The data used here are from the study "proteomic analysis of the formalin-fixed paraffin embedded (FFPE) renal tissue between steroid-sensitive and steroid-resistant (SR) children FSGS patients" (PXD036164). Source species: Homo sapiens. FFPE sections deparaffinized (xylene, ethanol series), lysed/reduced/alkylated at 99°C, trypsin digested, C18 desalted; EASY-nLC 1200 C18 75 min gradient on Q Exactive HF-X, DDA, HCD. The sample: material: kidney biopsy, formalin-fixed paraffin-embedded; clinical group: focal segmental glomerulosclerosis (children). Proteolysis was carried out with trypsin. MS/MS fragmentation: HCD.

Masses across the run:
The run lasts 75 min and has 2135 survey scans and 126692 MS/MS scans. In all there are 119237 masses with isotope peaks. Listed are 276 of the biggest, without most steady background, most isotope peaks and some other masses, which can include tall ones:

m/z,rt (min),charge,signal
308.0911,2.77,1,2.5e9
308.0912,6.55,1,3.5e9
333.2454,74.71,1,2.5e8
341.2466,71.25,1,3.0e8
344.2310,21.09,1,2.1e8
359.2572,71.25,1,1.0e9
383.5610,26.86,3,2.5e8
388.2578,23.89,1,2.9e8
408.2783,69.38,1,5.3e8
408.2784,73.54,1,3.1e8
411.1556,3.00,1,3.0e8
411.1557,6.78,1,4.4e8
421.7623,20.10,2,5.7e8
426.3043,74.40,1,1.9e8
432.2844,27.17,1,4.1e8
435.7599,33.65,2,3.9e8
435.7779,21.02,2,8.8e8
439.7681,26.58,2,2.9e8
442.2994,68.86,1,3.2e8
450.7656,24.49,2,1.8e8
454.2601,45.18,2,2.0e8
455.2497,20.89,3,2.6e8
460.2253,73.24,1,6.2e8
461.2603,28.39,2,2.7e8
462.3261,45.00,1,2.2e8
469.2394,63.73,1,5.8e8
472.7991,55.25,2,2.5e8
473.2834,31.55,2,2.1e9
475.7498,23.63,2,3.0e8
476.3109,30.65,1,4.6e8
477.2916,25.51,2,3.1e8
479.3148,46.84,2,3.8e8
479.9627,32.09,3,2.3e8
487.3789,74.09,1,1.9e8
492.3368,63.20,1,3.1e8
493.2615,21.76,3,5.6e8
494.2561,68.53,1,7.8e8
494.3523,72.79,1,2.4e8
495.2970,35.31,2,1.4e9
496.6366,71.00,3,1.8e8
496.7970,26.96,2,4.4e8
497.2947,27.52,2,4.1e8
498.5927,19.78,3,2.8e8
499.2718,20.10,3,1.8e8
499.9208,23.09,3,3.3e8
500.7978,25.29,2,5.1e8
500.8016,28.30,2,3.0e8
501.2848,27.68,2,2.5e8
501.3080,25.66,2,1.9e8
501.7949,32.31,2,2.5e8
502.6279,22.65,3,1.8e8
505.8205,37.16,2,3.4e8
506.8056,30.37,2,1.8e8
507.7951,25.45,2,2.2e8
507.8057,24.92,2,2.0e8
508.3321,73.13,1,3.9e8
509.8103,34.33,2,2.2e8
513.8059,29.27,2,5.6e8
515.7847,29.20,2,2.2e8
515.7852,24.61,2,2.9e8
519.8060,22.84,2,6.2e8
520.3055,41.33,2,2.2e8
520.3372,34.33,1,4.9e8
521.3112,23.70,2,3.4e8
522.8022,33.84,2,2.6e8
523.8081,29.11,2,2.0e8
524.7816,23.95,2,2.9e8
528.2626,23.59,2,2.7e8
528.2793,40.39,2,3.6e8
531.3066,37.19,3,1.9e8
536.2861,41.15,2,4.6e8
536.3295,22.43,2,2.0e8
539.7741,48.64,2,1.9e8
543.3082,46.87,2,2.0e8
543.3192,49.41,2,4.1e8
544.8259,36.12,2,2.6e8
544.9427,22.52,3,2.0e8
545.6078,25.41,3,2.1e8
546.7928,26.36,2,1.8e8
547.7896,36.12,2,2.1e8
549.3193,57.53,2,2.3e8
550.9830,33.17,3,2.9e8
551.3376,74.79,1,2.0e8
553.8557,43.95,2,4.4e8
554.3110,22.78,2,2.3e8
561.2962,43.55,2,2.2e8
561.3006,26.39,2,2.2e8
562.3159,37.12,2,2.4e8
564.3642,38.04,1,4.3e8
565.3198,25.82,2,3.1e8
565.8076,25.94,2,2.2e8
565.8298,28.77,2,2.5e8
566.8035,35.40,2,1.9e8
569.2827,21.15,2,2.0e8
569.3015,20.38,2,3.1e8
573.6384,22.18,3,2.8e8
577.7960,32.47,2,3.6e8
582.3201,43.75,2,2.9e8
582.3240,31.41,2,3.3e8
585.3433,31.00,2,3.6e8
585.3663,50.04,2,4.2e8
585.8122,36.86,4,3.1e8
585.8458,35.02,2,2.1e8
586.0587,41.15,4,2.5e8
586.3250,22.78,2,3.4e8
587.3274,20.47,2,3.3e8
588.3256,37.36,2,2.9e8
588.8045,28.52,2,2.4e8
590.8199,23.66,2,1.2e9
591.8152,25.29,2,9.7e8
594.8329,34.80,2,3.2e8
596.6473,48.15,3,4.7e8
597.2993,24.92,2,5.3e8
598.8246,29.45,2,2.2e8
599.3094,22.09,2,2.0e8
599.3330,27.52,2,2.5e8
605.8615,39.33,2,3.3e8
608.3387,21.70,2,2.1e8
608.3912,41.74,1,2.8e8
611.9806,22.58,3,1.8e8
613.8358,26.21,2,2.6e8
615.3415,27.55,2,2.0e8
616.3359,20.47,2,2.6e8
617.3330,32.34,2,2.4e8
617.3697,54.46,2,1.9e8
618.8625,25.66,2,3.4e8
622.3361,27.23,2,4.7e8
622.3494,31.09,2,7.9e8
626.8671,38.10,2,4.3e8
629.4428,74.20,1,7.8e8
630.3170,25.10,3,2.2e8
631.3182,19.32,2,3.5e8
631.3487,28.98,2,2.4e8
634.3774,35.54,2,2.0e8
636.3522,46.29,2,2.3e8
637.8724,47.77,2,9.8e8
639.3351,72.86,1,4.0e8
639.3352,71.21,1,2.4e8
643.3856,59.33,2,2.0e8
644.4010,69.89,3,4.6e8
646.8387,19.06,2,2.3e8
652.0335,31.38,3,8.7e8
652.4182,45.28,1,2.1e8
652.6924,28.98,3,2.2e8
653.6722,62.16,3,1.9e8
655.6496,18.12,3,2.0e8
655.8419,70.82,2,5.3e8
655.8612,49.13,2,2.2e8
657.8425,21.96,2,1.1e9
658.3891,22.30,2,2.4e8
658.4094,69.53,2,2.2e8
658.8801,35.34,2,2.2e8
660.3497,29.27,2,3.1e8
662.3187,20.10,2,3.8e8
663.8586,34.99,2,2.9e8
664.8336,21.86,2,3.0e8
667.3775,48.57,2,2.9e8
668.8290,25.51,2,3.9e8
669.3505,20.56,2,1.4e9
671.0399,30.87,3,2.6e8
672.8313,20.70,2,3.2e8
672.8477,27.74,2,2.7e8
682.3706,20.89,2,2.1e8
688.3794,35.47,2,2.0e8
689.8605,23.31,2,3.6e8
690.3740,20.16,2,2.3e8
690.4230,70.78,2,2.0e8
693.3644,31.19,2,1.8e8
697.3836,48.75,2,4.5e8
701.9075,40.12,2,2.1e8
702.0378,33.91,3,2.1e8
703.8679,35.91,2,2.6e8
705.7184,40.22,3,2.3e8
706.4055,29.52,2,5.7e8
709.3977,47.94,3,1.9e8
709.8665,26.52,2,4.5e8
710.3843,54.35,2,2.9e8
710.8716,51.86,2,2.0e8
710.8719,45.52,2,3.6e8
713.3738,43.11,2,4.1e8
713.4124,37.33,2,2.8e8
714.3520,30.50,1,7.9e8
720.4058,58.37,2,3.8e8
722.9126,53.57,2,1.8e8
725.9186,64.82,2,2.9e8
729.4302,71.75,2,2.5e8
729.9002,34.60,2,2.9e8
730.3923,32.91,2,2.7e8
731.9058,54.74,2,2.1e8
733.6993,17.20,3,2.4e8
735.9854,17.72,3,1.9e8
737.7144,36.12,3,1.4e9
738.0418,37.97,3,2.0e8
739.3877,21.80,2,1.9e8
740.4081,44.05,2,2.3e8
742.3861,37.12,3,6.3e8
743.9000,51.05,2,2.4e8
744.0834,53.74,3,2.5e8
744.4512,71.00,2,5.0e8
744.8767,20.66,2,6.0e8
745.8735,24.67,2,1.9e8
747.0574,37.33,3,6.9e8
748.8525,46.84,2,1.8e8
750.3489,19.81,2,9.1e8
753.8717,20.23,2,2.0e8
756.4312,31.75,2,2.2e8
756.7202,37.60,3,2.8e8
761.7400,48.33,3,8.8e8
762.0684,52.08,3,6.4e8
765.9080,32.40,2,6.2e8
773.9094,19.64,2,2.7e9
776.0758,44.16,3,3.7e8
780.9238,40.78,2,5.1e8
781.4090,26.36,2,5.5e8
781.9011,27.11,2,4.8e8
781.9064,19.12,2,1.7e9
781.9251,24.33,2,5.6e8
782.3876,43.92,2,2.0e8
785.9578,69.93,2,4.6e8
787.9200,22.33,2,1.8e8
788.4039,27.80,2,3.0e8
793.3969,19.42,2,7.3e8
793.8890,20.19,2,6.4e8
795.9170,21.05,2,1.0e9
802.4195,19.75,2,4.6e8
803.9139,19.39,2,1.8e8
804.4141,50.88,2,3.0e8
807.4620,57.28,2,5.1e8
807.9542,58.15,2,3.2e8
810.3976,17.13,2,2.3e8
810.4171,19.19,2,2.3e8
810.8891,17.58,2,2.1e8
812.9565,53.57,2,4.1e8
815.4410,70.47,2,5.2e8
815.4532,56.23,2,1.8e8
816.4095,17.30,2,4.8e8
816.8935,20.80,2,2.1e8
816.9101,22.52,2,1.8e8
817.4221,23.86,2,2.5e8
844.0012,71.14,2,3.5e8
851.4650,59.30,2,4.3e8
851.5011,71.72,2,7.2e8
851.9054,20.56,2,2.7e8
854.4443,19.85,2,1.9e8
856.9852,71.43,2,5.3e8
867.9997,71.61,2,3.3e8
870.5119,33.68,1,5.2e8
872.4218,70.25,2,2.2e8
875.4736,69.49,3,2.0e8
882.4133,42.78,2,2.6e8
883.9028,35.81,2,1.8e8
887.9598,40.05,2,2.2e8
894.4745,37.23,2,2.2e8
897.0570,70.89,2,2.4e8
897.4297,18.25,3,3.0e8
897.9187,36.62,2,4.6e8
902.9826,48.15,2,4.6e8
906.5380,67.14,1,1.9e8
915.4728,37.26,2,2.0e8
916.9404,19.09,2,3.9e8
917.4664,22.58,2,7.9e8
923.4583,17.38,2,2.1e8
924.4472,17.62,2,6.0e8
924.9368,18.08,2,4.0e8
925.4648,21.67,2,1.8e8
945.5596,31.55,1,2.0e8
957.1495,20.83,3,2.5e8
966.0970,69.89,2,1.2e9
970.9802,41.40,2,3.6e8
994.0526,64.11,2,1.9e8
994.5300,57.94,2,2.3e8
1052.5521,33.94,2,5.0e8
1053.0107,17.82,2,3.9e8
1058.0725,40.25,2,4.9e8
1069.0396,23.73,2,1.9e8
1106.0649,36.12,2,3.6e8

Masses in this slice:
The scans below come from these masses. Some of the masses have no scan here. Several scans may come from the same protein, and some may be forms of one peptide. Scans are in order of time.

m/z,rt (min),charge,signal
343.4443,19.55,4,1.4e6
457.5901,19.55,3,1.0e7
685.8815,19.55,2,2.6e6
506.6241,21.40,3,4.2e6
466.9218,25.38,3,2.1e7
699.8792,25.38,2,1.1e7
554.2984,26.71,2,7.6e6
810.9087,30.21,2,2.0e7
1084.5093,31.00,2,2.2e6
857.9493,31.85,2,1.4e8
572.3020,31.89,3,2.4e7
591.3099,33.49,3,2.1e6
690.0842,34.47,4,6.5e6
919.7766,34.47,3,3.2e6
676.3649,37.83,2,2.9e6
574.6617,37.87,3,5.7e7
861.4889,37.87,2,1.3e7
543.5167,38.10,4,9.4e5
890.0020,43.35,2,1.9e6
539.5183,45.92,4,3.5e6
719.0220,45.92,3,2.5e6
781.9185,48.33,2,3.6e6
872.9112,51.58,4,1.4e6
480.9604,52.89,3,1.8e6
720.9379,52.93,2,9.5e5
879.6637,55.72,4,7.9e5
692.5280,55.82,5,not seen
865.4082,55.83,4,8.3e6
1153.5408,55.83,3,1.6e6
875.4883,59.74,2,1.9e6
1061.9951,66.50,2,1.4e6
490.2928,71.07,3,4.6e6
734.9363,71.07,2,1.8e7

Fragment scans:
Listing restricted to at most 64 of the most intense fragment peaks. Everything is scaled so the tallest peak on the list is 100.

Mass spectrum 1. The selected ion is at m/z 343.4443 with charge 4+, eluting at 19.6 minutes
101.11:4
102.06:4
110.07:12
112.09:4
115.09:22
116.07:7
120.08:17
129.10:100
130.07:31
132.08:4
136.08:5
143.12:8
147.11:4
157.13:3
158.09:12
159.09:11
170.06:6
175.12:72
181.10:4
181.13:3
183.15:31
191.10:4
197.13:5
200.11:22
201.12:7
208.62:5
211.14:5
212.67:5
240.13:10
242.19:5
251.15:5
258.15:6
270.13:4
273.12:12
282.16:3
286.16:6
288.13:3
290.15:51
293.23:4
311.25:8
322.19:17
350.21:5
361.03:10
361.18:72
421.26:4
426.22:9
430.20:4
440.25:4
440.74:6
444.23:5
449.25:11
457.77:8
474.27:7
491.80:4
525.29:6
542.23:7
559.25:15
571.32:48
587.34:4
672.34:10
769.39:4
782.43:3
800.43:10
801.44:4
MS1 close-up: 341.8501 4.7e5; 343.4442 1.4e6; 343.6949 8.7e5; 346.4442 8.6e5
Likeliest peptide: KEWDLKPIADR (prob. 0.99)
Ion assignments: {"175.12": "y1", "290.15": "y2", "361.18": "y3", "181.10": "y3²⁺", "474.27": "y4", "571.32": "y5", "286.16": "y5²⁺", "350.21": "y6²⁺", "258.15": "b2", "444.23": "b3", "559.25": "b4", "672.34": "b5", "800.43": "b6", "449.25": "b7²⁺", "158.09": "y1-NH3", "273.12": "y2-NH3", "240.13": "b2-H2O", "542.23": "b4-NH3", "782.43": "b6-H2O", "440.25": "b7-H2O²⁺", "440.74": "b7-NH3²⁺", "101.11": "a1", "183.15": "int PI-CO", "211.14": "int PI", "242.19": "int LK", "102.06": "immonium E", "112.09": "immonium R-NH3", "159.09": "immonium W"}

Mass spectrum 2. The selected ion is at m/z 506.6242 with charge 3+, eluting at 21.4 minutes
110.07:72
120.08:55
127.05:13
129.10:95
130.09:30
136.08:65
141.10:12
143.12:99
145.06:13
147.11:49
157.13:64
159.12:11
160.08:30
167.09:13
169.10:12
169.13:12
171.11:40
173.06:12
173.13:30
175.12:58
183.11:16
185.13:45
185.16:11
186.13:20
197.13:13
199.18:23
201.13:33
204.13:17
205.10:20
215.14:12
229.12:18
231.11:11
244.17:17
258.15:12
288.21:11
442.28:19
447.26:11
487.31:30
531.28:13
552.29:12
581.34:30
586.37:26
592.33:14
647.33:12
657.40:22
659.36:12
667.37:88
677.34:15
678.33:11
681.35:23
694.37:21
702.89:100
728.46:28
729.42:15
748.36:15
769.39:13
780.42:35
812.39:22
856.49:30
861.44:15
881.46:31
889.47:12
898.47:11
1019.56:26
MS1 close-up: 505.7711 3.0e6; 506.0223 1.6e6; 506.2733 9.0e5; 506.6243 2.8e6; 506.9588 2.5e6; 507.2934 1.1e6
Likeliest peptide: LAGDK[+14.0157]YQAAVQALR (prob. 0.85)
Ion assignments: {"175.12": "y1", "288.21": "y2", "586.37": "y5", "657.40": "y6", "728.46": "y7", "856.49": "y8", "1019.56": "y9", "581.34": "y10²⁺", "667.37": "y12²⁺", "702.89": "y13²⁺", "185.13": "b2", "861.44": "b8", "694.37": "y13-NH3²⁺", "157.13": "a2", "136.08": "immonium Y"}

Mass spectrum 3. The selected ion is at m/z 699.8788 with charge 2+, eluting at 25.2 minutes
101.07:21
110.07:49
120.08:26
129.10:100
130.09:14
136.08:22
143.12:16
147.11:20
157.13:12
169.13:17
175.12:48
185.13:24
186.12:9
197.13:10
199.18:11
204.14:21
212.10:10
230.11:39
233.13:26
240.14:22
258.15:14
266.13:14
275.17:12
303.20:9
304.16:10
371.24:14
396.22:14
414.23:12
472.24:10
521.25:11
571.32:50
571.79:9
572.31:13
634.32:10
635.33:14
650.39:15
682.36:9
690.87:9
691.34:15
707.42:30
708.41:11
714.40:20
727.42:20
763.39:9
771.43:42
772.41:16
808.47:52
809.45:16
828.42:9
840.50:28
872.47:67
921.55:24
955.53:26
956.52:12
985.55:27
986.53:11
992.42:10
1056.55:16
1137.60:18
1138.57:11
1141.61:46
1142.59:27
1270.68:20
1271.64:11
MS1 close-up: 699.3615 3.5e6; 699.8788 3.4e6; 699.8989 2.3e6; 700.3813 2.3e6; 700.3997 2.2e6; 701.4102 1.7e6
Against scan 1, this peptide measures about 27.99 Da heavier. Shared peaks include that scan's b2, y1 and y5. Moved by the same mass: scan 1's b6 to 828.42.
Likeliest peptide: KEWDLK[+27.9949]PIADR (prob. 0.90)
Ion assignments: {"175.12": "y1", "571.32": "y5", "727.42": "y6", "840.50": "y7", "955.53": "y8", "1141.61": "y9", "258.15": "b2", "828.42": "b6", "240.14": "b2-H2O", "690.87": "prec-H2O²⁺"}

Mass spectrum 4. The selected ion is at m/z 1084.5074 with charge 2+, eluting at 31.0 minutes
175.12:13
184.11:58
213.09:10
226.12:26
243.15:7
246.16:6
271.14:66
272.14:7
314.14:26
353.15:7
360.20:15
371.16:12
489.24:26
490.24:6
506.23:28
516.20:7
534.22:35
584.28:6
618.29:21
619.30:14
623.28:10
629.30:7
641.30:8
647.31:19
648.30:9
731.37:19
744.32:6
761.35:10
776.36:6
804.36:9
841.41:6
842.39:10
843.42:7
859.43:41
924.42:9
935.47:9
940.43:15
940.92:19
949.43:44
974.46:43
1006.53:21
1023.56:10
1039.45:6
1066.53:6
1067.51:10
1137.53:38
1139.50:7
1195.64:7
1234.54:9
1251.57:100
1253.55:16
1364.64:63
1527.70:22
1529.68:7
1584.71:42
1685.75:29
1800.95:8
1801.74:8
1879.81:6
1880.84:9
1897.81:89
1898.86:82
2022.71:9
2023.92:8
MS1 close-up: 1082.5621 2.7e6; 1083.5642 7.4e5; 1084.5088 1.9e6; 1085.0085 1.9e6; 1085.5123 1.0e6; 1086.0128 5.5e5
Likeliest peptide: [+57.0215]-VNPDTGYINYDQLEENAR (prob. 0.65)
Ion assignments: {"175.12": "y1", "246.16": "y2", "360.20": "y3", "489.24": "y4", "618.29": "y5", "731.37": "y6", "859.43": "y7", "974.46": "y8", "1137.53": "y9", "1251.57": "y10", "1364.64": "y11", "1527.70": "y12", "1584.71": "y13", "949.43": "y16²⁺", "271.14": "b2", "584.28": "b5", "641.30": "b6", "804.36": "b7", "841.41": "y7-H2O", "842.39": "y7-NH3", "1234.54": "y10-NH3", "1880.84": "y16-NH3", "940.43": "y16-H2O²⁺", "940.92": "y16-NH3²⁺", "623.28": "b6-H2O", "243.15": "a2", "776.36": "a7", "213.09": "int PD", "314.14": "int PDT", "371.16": "int PDTG", "506.23": "int INYD", "534.22": "int PDTGY", "647.31": "int PDTGYI"}

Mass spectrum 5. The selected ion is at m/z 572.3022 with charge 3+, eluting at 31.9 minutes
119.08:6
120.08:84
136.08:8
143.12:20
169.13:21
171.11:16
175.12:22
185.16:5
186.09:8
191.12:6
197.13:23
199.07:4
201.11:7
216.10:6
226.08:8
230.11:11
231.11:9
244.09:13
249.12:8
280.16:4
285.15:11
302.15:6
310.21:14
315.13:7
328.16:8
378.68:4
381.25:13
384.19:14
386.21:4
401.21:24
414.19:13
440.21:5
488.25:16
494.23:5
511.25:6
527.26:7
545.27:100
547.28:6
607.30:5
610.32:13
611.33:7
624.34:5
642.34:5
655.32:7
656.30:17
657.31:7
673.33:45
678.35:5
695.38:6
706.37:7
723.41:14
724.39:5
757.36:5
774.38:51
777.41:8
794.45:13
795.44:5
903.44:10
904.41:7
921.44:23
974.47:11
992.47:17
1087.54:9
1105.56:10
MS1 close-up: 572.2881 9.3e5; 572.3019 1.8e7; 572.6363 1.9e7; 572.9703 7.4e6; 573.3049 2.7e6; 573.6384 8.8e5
Likeliest peptide: VANEPVLAFTQGSPER (prob. 0.99)
Ion assignments: {"175.12": "y1", "401.21": "y3", "201.11": "y3²⁺", "488.25": "y4", "545.27": "y5", "673.33": "y6", "774.38": "y7", "921.44": "y8", "992.47": "y9", "1105.56": "y10", "171.11": "b2", "285.15": "b3", "414.19": "b4", "511.25": "b5", "610.32": "b6", "723.41": "b7", "794.45": "b8", "384.19": "y3-NH3", "527.26": "y5-H2O", "655.32": "y6-H2O", "656.30": "y6-NH3", "328.16": "y6-H2O²⁺", "757.36": "y7-NH3", "378.68": "y7-H2O²⁺", "903.44": "y8-H2O", "904.41": "y8-NH3", "974.47": "y9-H2O", "1087.54": "y10-H2O", "642.34": "y12-H2O²⁺", "494.23": "b5-NH3", "706.37": "b7-NH3", "777.41": "b8-NH3", "143.12": "a2", "386.21": "a4", "169.13": "int PV-CO", "186.09": "int AN", "197.13": "int PV", "216.10": "int NE-CO", "226.08": "int NE-H2O", "230.11": "int TQ", "231.11": "int FT-H2O", "244.09": "int NE", "249.12": "int FT", "310.21": "int PVL", "315.13": "int ANE", "381.25": "int PVLA", "440.21": "int NEPV", "120.08": "immonium F"}

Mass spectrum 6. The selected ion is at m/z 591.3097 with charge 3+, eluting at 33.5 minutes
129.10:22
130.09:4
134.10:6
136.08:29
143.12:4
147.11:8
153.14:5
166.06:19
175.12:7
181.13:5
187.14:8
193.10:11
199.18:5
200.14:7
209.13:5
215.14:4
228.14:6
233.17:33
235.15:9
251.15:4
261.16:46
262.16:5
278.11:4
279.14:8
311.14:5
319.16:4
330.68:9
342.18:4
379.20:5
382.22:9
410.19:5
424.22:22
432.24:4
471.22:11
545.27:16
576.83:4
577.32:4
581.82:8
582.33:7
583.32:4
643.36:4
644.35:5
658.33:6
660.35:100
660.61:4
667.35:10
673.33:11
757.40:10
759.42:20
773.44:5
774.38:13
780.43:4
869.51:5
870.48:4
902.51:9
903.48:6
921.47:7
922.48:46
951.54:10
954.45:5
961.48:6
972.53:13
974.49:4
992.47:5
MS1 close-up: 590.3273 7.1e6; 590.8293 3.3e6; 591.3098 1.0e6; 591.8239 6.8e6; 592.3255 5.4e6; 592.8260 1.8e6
Relative to scan 5, this peptide measures about 57.02 Da heavier. Recurring here: that scan's y1, y5, y6, y7 and y9. Moved by the same mass: scan 5's b2 to 228.14, b3 to 342.18, b4 to 471.22, b6 to 667.35, b7 to 780.43.
Likeliest peptide: [+57.0215]-VANEPVLAFTQGSPER (prob. 0.70)
Ion assignments: {"175.12": "y1", "545.27": "y5", "673.33": "y6", "774.38": "y7", "992.47": "y9", "228.14": "b2", "342.18": "b3", "471.22": "b4", "667.35": "b6", "780.43": "b7", "129.10": "a1", "200.14": "a2"}

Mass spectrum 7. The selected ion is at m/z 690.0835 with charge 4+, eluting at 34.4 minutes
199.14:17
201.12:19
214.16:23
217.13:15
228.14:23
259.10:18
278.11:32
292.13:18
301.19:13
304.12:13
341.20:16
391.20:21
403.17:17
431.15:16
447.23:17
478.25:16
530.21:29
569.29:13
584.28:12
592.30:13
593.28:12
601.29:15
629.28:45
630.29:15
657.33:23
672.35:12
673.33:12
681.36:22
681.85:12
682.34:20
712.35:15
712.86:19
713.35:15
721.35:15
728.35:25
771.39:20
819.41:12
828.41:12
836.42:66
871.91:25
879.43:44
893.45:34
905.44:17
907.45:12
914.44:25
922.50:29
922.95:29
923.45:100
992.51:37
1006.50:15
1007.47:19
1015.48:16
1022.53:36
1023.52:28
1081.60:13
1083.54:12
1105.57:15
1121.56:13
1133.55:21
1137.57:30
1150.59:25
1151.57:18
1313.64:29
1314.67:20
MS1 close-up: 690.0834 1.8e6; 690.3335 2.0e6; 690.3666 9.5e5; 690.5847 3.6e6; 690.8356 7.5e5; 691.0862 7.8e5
Likeliest peptide: VVGDEEVWTSDVQYQVSPFNHGHK (prob. 0.99)
Ion assignments: {"341.20": "y3", "478.25": "y4", "592.30": "y5", "836.42": "y7", "923.45": "y8", "1022.53": "y9", "1150.59": "y10", "1313.64": "y11", "657.33": "y11²⁺", "721.35": "y12²⁺", "828.41": "y14²⁺", "871.91": "y15²⁺", "199.14": "b2", "629.28": "b6", "728.35": "b7", "914.44": "b8", "1015.48": "b9", "905.44": "y8-H2O", "1133.55": "y10-NH3", "712.35": "y12-H2O²⁺", "819.41": "y14-H2O²⁺", "228.14": "int VQ", "259.10": "int EE", "292.13": "int QY", "304.12": "int TSD"}

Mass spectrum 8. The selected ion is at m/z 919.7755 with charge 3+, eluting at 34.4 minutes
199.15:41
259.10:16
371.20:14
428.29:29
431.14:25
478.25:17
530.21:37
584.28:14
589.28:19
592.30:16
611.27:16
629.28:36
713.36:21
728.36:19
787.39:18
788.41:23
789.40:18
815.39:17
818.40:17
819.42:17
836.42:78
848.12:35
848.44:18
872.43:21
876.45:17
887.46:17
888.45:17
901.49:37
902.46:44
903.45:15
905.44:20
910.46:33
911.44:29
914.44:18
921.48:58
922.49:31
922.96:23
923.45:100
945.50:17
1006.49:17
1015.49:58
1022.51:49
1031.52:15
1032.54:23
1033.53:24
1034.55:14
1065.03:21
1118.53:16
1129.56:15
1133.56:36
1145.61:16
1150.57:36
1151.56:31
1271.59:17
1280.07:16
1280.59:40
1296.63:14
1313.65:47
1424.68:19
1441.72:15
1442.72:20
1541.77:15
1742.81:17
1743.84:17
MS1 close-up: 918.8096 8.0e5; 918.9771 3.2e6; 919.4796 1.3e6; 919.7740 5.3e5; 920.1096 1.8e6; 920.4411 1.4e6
Same neutral mass as scan 7, at another charge and at about the same time. Recurring here: scan 7's b8, y4, y5, y7, y8, y9, y10 and y11.
Likeliest peptide: VVGDEEVWTSDVQYQVSPFNHGHK (prob. 0.99)
Ion assignments: {"478.25": "y4", "592.30": "y5", "836.42": "y7", "923.45": "y8", "1022.51": "y9", "1150.57": "y10", "1313.65": "y11", "1441.72": "y12", "1742.81": "y15", "1015.49": "y17²⁺", "1065.03": "y18²⁺", "1129.56": "y19²⁺", "1280.07": "y22²⁺", "199.15": "b2", "371.20": "b4", "629.28": "b6", "728.36": "b7", "914.44": "b8", "905.44": "y8-H2O", "1133.56": "y10-NH3", "1296.63": "y11-NH3", "1424.68": "y12-NH3", "1006.49": "y17-H2O²⁺", "1271.59": "y22-NH3²⁺", "611.27": "b6-H2O", "1442.72": "y12 iso1"}

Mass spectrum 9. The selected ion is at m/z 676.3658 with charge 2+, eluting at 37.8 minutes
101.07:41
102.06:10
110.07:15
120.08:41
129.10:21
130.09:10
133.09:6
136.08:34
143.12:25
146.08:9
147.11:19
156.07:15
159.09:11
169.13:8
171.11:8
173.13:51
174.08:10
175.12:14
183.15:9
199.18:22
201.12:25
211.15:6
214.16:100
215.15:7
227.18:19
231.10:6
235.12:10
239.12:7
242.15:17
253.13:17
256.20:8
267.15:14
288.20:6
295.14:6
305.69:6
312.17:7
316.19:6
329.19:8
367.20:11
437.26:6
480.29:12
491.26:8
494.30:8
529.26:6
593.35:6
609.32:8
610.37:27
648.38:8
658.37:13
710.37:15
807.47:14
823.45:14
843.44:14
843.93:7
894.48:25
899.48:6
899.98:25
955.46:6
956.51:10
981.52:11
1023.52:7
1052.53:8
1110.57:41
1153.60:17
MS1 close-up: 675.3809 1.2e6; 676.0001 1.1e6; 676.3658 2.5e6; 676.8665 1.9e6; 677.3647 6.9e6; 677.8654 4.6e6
Likeliest peptide: [+57.0215]-ALSEALTELGYK (prob. 0.65)
Ion assignments: {"147.11": "y1", "367.20": "y3", "480.29": "y4", "609.32": "y5", "710.37": "y6", "823.45": "y7", "1023.52": "y9", "1110.57": "y10", "242.15": "b2", "529.26": "b5", "129.10": "y1-H2O", "130.09": "y1-NH3", "101.07": "a1", "214.16": "a2", "102.06": "immonium E", "136.08": "immonium Y"}

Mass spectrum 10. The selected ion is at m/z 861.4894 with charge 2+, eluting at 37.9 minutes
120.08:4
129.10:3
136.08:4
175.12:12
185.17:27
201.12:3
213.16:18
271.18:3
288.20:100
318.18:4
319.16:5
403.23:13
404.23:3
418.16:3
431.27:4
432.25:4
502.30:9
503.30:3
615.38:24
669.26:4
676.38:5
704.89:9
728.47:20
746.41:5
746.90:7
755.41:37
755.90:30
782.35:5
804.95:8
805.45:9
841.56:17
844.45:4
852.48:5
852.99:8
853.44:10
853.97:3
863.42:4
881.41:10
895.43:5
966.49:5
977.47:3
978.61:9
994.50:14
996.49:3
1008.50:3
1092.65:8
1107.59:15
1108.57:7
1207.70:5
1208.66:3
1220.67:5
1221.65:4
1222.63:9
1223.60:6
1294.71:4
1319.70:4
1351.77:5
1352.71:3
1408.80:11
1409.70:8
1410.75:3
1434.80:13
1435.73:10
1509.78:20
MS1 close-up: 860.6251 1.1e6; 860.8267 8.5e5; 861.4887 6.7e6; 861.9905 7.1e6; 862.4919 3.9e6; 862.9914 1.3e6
Likeliest peptide: IVTGGSDNHLILVDLR (prob. 0.99)
Ion assignments: {"175.12": "y1", "288.20": "y2", "403.23": "y3", "502.30": "y4", "615.38": "y5", "728.47": "y6", "841.56": "y7", "978.61": "y8", "1092.65": "y9", "1207.70": "y10", "1294.71": "y11", "676.38": "y12²⁺", "704.89": "y13²⁺", "755.41": "y14²⁺", "804.95": "y15²⁺", "213.16": "b2", "881.41": "b9", "994.50": "b10", "1107.59": "b11", "1220.67": "b12", "271.18": "y2-NH3", "746.41": "y14-H2O²⁺", "746.90": "y14-NH3²⁺", "863.42": "b9-H2O", "977.47": "b10-NH3", "185.17": "a2", "852.48": "prec-H2O²⁺", "201.12": "int VT", "805.45": "y15²⁺ iso1", "852.99": "prec-H2O²⁺ iso1"}

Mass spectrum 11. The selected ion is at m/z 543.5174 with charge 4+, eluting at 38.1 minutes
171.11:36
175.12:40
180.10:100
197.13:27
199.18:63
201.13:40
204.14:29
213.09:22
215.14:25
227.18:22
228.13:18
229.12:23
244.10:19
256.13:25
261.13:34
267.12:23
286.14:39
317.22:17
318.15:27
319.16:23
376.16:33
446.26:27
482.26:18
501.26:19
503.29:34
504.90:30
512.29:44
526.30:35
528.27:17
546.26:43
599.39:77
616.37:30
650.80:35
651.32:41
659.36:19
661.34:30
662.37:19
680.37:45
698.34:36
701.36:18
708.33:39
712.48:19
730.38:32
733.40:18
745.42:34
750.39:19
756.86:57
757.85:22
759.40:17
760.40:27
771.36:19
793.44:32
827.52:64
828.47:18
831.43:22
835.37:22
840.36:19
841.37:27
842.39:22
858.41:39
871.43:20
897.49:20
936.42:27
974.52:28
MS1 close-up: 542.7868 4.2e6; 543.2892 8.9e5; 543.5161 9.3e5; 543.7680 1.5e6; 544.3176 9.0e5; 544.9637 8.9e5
Likeliest peptide: IM[+15.9949]GLDLPDGGHLTHGFMTDK (prob. 0.90)
Ion assignments: {"835.37": "y7", "936.42": "y8", "650.80": "y12²⁺", "708.33": "y13²⁺", "756.86": "y14²⁺", "504.90": "y14³⁺", "261.13": "b2", "318.15": "b3", "546.26": "b5", "871.43": "b8", "197.13": "b2-CH4SO", "482.26": "b5-CH4SO"}

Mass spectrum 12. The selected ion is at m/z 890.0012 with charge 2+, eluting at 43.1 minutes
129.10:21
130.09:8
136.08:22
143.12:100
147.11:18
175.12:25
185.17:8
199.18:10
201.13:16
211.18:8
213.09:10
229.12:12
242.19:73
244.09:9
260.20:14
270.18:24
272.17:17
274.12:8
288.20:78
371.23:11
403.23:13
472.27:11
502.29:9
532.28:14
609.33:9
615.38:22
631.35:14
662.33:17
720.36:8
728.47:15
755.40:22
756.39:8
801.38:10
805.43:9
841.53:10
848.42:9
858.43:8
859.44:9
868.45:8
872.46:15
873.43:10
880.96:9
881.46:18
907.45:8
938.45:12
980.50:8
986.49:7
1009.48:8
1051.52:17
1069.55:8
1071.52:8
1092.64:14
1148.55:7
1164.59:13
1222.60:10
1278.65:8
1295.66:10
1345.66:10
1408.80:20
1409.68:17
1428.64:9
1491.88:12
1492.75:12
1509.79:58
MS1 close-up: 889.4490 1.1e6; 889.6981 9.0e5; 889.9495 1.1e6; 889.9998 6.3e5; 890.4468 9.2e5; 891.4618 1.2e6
Against scan 10, this peptide measures about 57.02 Da heavier. Recurring here: scan 10's y1, y2, y3, y4, y5, y6, y9 and y14²⁺. Moved by the same mass: that scan's b2 to 270.18, b9 to 938.45, b10 to 1051.52, b11 to 1164.59.
Likeliest peptide: [+57.0215]-IVTGGSDNHLILVDLR (prob. 0.70)
Ion assignments: {"175.12": "y1", "288.20": "y2", "403.23": "y3", "502.29": "y4", "615.38": "y5", "728.47": "y6", "1092.64": "y9", "1509.79": "y14", "755.40": "y14²⁺", "270.18": "b2", "371.23": "b3", "801.38": "b8", "938.45": "b9", "1051.52": "b10", "1164.59": "b11", "1492.75": "y14-NH3", "143.12": "a1", "242.19": "a2", "201.13": "int VT", "229.12": "int DL"}

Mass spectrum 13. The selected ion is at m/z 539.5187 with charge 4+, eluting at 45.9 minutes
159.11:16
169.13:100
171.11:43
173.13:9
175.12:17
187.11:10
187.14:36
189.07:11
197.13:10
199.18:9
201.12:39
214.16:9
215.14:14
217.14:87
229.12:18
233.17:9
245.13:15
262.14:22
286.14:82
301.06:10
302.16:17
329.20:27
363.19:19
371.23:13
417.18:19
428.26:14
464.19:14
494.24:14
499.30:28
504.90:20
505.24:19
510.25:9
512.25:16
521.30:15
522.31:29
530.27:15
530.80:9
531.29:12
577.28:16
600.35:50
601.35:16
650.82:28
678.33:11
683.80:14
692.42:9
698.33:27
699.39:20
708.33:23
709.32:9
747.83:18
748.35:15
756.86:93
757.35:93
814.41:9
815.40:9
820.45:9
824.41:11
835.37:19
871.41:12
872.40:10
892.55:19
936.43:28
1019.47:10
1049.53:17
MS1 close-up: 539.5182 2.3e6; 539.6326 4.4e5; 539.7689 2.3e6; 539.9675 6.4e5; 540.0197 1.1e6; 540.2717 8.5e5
Relative to scan 11, this peptide measures about 15.99 Da lighter. Shared peaks include scan 11's y7, y8, y13²⁺, y14²⁺ and y14³⁺. Shifted by that mass: that scan's b2 to 245.13, b3 to 302.16, b5 to 530.27.
Likeliest peptide: IMGLDLPDGGHLTHGFMTDK (prob. 0.99)
Ion assignments: {"262.14": "y2", "363.19": "y3", "494.24": "y4", "698.33": "y6", "835.37": "y7", "936.43": "y8", "1049.53": "y9", "650.82": "y12²⁺", "708.33": "y13²⁺", "756.86": "y14²⁺", "504.90": "y14³⁺", "245.13": "b2", "302.16": "b3", "530.27": "b5", "748.35": "y14-NH3²⁺", "512.25": "b5-H2O", "217.14": "a2", "286.14": "int GLD", "464.19": "int PDGGH", "577.28": "int PDGGHL"}

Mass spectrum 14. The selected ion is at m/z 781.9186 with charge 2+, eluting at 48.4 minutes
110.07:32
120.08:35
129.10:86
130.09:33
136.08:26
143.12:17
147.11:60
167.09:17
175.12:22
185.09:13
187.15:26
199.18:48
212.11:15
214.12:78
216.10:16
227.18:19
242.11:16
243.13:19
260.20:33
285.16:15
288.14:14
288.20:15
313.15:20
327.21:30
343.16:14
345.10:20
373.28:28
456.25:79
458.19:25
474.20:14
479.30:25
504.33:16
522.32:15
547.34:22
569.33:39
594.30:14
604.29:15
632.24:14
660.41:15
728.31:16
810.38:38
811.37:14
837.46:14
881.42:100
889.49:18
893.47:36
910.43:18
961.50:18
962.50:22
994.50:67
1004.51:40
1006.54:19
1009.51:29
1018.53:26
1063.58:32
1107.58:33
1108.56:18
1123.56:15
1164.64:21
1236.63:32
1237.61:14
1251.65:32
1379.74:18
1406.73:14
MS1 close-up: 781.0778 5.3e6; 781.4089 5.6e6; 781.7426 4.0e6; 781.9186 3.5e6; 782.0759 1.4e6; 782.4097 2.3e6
Likeliest peptide: [+57.0215]-VGLELIASENFASR (prob. 0.90)
Ion assignments: {"175.12": "y1", "594.30": "y5", "810.38": "y7", "881.42": "y8", "994.50": "y9", "1107.58": "y10", "1236.63": "y11", "1406.73": "y13", "214.12": "b2", "327.21": "b3", "456.25": "b4", "569.33": "b5", "129.10": "a1", "120.08": "immonium F"}

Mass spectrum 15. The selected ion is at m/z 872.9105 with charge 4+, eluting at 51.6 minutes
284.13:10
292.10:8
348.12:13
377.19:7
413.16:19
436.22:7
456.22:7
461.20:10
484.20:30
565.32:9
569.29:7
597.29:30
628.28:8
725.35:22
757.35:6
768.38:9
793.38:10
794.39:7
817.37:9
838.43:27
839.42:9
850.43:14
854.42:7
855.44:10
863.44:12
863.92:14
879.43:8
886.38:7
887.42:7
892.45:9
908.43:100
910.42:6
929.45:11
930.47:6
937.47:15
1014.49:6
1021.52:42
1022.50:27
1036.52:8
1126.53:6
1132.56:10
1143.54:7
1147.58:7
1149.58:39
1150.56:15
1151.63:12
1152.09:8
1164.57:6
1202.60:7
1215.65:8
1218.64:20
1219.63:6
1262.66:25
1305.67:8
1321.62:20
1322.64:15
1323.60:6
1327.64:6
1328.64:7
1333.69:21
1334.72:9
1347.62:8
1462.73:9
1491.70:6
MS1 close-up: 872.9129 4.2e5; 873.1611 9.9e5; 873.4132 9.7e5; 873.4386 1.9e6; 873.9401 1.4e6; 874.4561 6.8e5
Likeliest peptide: none found

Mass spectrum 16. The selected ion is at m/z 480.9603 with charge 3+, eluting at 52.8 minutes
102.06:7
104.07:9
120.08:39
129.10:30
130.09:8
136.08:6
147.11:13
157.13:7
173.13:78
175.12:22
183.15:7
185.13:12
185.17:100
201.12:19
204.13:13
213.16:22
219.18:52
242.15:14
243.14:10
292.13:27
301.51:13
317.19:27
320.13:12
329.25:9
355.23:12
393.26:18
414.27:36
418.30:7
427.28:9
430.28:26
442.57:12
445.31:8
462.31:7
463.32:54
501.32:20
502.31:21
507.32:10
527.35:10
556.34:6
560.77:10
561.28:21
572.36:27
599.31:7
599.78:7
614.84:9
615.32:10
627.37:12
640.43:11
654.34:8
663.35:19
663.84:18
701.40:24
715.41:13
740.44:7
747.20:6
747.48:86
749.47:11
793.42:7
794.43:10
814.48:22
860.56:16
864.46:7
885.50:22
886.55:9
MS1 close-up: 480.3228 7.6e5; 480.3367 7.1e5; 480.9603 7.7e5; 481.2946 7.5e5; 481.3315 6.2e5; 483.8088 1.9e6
Likeliest peptide: SLLNKAIEAALAAR (prob. 0.99)
Ion assignments: {"175.12": "y1", "317.19": "y3", "430.28": "y4", "501.32": "y5", "572.36": "y6", "701.40": "y7", "814.48": "y8", "507.32": "y10²⁺", "201.12": "b2", "556.34": "b5", "627.37": "b6", "173.13": "a2", "102.06": "immonium E"}

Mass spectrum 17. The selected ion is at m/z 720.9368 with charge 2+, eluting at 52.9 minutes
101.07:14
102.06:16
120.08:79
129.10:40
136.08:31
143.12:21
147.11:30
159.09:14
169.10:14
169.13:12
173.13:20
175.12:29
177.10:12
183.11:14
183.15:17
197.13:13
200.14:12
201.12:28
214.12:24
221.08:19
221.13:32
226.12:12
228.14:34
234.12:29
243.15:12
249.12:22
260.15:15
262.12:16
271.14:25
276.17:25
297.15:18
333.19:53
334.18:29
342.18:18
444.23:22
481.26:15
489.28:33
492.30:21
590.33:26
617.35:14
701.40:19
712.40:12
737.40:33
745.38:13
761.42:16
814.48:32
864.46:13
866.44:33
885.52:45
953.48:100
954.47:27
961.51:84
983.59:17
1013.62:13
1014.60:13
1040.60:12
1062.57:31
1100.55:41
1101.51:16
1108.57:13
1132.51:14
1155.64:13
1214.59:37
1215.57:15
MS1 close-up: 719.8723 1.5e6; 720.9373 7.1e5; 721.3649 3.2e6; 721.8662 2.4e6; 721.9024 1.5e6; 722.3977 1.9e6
Same neutral mass as scan 16, at another charge and at about the same time. Recurring here: scan 16's b2, y1, y7 and y8.
Likeliest peptide: SLLNKAIEAALAAR (prob. 0.90)
Ion assignments: {"175.12": "y1", "701.40": "y7", "814.48": "y8", "885.52": "y9", "1013.62": "y10", "201.12": "b2", "183.11": "b2-H2O", "173.13": "a2", "102.06": "immonium E"}
Further peaks fit a co-eluting peptide: AGVNFSEFTGVWK, 2+, precursor 721.37. Ions: y1 147.11, b3 228.14, y2 333.19, b4 342.18, y5 590.33, y6 737.40, y7 866.44, y8 953.48, y9 1100.55, y10 1214.59

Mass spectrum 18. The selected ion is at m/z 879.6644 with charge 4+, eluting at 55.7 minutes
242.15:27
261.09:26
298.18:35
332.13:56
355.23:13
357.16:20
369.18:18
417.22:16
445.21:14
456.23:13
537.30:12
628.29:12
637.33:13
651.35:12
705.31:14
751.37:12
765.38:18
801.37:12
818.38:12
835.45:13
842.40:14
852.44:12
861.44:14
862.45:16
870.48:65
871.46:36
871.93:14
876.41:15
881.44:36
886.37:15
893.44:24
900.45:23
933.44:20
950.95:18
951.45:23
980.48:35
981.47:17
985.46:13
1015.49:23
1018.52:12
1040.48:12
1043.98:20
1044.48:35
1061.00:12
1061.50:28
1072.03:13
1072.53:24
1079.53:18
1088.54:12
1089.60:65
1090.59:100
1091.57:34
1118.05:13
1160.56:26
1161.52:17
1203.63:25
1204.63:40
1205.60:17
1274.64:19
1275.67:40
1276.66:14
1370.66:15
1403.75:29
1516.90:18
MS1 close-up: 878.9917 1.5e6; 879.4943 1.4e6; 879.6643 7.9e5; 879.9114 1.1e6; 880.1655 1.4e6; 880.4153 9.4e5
Likeliest peptide: MEAIPC[+57.0215]VVGDEEVWTSDVQYQVSPFNH[+57.0215]GHK (prob. 0.20) / MEAIPC[+57.0215]VVGDEEVWTSDVQYQVSPFNHGH[+57.0215]K (prob. 0.20)
The doubt is over which residue is modified.
Ion assignments under the best match: {"893.44": "y7", "980.48": "y8", "1079.53": "y9", "1370.66": "y11", "950.95": "y16²⁺", "1043.98": "y17²⁺", "261.09": "b2", "332.13": "b3", "445.21": "b4", "801.37": "b7", "900.45": "b8", "876.41": "y7-NH3", "951.45": "y16²⁺ iso1", "1044.48": "y17²⁺ iso1"}

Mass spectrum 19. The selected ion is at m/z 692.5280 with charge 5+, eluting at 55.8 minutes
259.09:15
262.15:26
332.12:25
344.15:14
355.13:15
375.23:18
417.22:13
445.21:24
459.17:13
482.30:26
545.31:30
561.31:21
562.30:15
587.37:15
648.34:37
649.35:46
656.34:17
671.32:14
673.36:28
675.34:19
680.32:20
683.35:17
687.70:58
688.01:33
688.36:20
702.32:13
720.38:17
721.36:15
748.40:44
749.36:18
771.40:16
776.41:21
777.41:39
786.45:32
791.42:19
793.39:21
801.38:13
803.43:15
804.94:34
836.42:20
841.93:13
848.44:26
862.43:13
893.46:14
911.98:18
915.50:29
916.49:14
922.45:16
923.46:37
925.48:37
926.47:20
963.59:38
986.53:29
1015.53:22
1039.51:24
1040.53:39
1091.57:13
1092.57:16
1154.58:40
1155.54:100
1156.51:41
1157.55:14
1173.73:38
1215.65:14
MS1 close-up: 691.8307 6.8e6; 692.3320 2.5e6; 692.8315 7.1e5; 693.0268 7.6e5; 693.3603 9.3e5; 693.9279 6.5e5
Compared with scan 7, the neutral mass is about 701.30 Da heavier. Shared peaks include that scan's y7, y8 and y12²⁺.
Likeliest peptide: MEAIPC[+57.0215]VVGDEEVWTSDVQYQVSPFNHGHK (prob. 0.60)
Ion assignments: {"836.42": "y7", "923.46": "y8", "721.36": "y12²⁺", "922.45": "y16²⁺", "332.12": "b3", "445.21": "b4", "801.38": "b7", "417.22": "a4"}

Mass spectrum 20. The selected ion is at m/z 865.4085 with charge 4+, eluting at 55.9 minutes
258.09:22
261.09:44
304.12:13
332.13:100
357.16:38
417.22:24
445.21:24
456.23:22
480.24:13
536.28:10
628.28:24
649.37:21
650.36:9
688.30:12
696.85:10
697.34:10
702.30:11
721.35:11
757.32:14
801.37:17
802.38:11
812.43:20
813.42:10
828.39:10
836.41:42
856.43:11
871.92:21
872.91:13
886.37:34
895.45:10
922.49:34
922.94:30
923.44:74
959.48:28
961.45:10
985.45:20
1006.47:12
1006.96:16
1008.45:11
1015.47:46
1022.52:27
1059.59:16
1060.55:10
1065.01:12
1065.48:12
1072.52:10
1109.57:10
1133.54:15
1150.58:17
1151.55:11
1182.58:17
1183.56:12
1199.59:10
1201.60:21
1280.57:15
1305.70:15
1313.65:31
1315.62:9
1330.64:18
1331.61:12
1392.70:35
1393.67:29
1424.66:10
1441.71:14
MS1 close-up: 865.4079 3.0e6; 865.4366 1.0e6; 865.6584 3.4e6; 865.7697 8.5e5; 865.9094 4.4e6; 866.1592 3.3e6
Relative to scan 7, the neutral mass is about 701.30 Da heavier. Recurring here: that scan's y7, y8, y9, y10, y11, y12²⁺, y14²⁺ and y15²⁺.
Likeliest peptide: MEAIPC[+57.0215]VVGDEEVWTSDVQYQVSPFNHGHK (prob. 0.99)
Ion assignments: {"836.41": "y7", "923.44": "y8", "1022.52": "y9", "1150.58": "y10", "1313.65": "y11", "1441.71": "y12", "721.35": "y12²⁺", "828.39": "y14²⁺", "871.92": "y15²⁺", "1015.47": "y17²⁺", "1065.01": "y18²⁺", "261.09": "b2", "332.13": "b3", "445.21": "b4", "702.30": "b6", "801.37": "b7", "1133.54": "y10-NH3", "1424.66": "y12-NH3", "1006.47": "y17-H2O²⁺", "1006.96": "y17-NH3²⁺", "417.22": "a4", "258.09": "int PC[+57.0215]", "357.16": "int PC[+57.0215]V", "456.23": "int PC[+57.0215]VV"}
Further peaks fit a co-eluting peptide: HGLEVIYM[+15.9949]IEPIDEYC[+57.0215]VQQLK, 3+, precursor 865.10. Ions: b5 536.28, b6 649.37, b7 812.43, b10 1201.60

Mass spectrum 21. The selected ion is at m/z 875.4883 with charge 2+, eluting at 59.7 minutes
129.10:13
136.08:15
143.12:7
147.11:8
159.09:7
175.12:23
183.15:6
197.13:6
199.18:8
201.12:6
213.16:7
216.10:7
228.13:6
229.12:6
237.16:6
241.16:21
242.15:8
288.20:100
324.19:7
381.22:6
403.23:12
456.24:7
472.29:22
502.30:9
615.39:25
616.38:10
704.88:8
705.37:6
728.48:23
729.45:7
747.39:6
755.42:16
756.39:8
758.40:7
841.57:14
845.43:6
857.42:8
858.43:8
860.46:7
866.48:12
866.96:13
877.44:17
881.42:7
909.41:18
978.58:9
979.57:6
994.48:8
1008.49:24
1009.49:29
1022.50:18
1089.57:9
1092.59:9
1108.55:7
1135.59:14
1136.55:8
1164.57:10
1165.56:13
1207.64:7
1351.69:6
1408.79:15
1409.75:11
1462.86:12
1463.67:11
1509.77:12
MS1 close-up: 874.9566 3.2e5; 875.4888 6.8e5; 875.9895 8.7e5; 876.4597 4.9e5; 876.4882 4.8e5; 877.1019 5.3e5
Against scan 10, this peptide measures about 28.00 Da heavier. The peaks in common include scan 10's y2, y3, y4, y5, y6, y7, y13²⁺ and y14²⁺. Shifted by that mass: scan 10's b2 to 241.16, b9 to 909.41, b10 to 1022.50, b11 to 1135.59.
Likeliest peptide: [+27.9949]-IVTGGSDNHLILVDLR (prob. 0.85)
Ion assignments: {"175.12": "y1", "288.20": "y2", "403.23": "y3", "502.30": "y4", "615.39": "y5", "728.48": "y6", "841.57": "y7", "704.88": "y13²⁺", "755.42": "y14²⁺", "241.16": "b2", "909.41": "b9", "1022.50": "b10", "1135.59": "b11", "324.19": "b3-H2O", "381.22": "b4-H2O", "213.16": "a2", "866.48": "prec-H2O²⁺", "866.96": "prec-NH3²⁺", "201.12": "int VT", "216.10": "int TGG", "229.12": "int DL"}

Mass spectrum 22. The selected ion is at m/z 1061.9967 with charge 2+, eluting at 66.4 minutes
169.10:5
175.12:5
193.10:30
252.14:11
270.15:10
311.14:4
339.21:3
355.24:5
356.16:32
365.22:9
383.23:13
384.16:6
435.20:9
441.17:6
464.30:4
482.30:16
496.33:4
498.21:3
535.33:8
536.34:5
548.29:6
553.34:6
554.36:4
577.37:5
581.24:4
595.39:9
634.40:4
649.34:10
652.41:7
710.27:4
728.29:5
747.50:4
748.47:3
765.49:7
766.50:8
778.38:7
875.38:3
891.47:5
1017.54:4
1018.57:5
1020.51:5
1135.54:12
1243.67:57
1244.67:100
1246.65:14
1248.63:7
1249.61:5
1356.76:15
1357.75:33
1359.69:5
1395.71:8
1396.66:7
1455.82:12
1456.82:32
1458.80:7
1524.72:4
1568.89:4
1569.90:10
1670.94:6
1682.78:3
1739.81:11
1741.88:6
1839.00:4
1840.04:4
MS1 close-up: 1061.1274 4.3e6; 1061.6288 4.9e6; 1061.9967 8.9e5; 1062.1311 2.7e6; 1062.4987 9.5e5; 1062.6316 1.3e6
Likeliest peptide: [+57.0215]-YYGGTEFIDELETLC[+57.0215]QK (prob. 0.70)
Ion assignments: {"435.20": "y3", "548.29": "y4", "649.34": "y5", "778.38": "y6", "891.47": "y7", "1020.51": "y8", "1135.54": "y9", "1248.63": "y10", "1524.72": "y12", "1682.78": "y14", "1739.81": "y15", "384.16": "b2", "441.17": "b3", "728.29": "b6", "581.24": "b5-H2O", "710.27": "b6-H2O", "193.10": "a1", "356.16": "a2"}

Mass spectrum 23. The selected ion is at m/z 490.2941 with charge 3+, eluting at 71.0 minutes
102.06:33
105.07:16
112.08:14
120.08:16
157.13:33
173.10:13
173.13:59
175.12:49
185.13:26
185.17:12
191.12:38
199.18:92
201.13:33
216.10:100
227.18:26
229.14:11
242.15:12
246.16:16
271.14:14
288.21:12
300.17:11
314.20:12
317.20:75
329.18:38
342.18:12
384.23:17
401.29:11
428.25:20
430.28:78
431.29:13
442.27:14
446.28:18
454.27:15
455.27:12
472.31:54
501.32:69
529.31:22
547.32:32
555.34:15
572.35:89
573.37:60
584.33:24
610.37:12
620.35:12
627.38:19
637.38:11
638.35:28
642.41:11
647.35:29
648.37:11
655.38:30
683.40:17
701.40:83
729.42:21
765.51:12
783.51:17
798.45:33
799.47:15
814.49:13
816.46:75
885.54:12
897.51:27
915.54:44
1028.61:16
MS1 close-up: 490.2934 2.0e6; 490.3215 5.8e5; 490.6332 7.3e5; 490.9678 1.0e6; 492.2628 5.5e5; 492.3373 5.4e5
Against scan 16, the neutral mass is about 28.00 Da heavier. The peaks in common include that scan's b2, y1, y3, y4, y5, y6 and y7. Moved by the same mass: that scan's b6 to 655.38.
Likeliest peptide: SLLNK[+27.9949]AIEAALAAR (prob. 0.85)
Ion assignments: {"175.12": "y1", "246.16": "y2", "317.20": "y3", "430.28": "y4", "501.32": "y5", "572.35": "y6", "701.40": "y7", "201.13": "b2", "428.25": "b4", "655.38": "b6", "897.51": "b8", "300.17": "y3-NH3", "638.35": "b6-NH3", "173.13": "a2", "627.38": "a6", "102.06": "immonium E"}

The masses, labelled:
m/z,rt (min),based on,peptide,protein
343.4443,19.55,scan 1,KEWDLKPIADR,ALDH4A1
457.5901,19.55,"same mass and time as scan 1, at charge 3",KEWDLKPIADR,ALDH4A1
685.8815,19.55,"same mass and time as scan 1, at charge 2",KEWDLKPIADR,ALDH4A1
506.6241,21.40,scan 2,LAGDK[+14.0157]YQAAVQALR,SHMT1
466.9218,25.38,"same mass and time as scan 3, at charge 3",KEWDLK[+27.9949]PIADR,ALDH4A1
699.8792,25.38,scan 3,KEWDLK[+27.9949]PIADR,ALDH4A1
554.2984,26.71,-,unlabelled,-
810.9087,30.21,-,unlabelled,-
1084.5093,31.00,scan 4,[+57.0215]-VNPDTGYINYDQLEENAR (uncertain),"SHMT1, if the peptide is right"
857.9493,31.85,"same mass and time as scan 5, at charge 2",VANEPVLAFTQGSPER,ALDH4A1
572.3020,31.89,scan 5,VANEPVLAFTQGSPER,ALDH4A1
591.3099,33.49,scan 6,[+57.0215]-VANEPVLAFTQGSPER (uncertain),"ALDH4A1, if the peptide is right"
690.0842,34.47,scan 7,VVGDEEVWTSDVQYQVSPFNHGHK,ALDH4A1
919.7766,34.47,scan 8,VVGDEEVWTSDVQYQVSPFNHGHK,ALDH4A1
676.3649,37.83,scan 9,[+57.0215]-ALSEALTELGYK (uncertain),"SHMT1, if the peptide is right"
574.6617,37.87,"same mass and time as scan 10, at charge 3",IVTGGSDNHLILVDLR,SHMT1
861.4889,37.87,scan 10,IVTGGSDNHLILVDLR,SHMT1
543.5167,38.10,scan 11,IM[+15.9949]GLDLPDGGHLTHGFMTDK,SHMT1
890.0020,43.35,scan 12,[+57.0215]-IVTGGSDNHLILVDLR (uncertain),"SHMT1, if the peptide is right"
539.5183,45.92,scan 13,IMGLDLPDGGHLTHGFMTDK,SHMT1
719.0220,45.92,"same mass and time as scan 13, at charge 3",IMGLDLPDGGHLTHGFMTDK,SHMT1
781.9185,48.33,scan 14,[+57.0215]-VGLELIASENFASR,SHMT1
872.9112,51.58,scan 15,unlabelled,-
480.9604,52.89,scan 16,SLLNKAIEAALAAR,ALDH4A1
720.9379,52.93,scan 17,SLLNKAIEAALAAR,ALDH4A1
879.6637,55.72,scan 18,MEAIPC[+57.0215]VVGDEEVWTSDVQYQVSPFNH[+57.0215]GHK (only a guess),"ALDH4A1, if the peptide is right"
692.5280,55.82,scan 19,MEAIPC[+57.0215]VVGDEEVWTSDVQYQVSPFNHGHK (uncertain),"ALDH4A1, if the peptide is right"
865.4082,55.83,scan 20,MEAIPC[+57.0215]VVGDEEVWTSDVQYQVSPFNHGHK,ALDH4A1
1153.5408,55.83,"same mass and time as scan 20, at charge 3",MEAIPC[+57.0215]VVGDEEVWTSDVQYQVSPFNHGHK,ALDH4A1
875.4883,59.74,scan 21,[+27.9949]-IVTGGSDNHLILVDLR,SHMT1
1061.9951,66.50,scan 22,[+57.0215]-YYGGTEFIDELETLC[+57.0215]QK (uncertain),"SHMT1, if the peptide is right"
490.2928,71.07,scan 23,SLLNK[+27.9949]AIEAALAAR,ALDH4A1
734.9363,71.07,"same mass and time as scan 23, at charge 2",SLLNK[+27.9949]AIEAALAAR,ALDH4A1

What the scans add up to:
- Scans 1, 3, 5, 7, 8, 16, 17, 20 and 23: 5 peptides of Delta-1-pyrroline-5-carboxylate dehydrogenase, mitochondrial (ALDH4A1, P30038). These scans cover residues 32-47, 61-90 and 100-124 of its 563 residues. Scans 6, 18 and 19 may belong here too.
- Scans 2, 10, 11, 13, 14 and 21: 4 peptides of Serine hydroxymethyltransferase, cytosolic (SHMT1, P34896). These scans cover residues 46-59, 138-157, 349-364 and 452-465 of its 483 residues. Scans 4, 9, 12 and 22 may belong here too.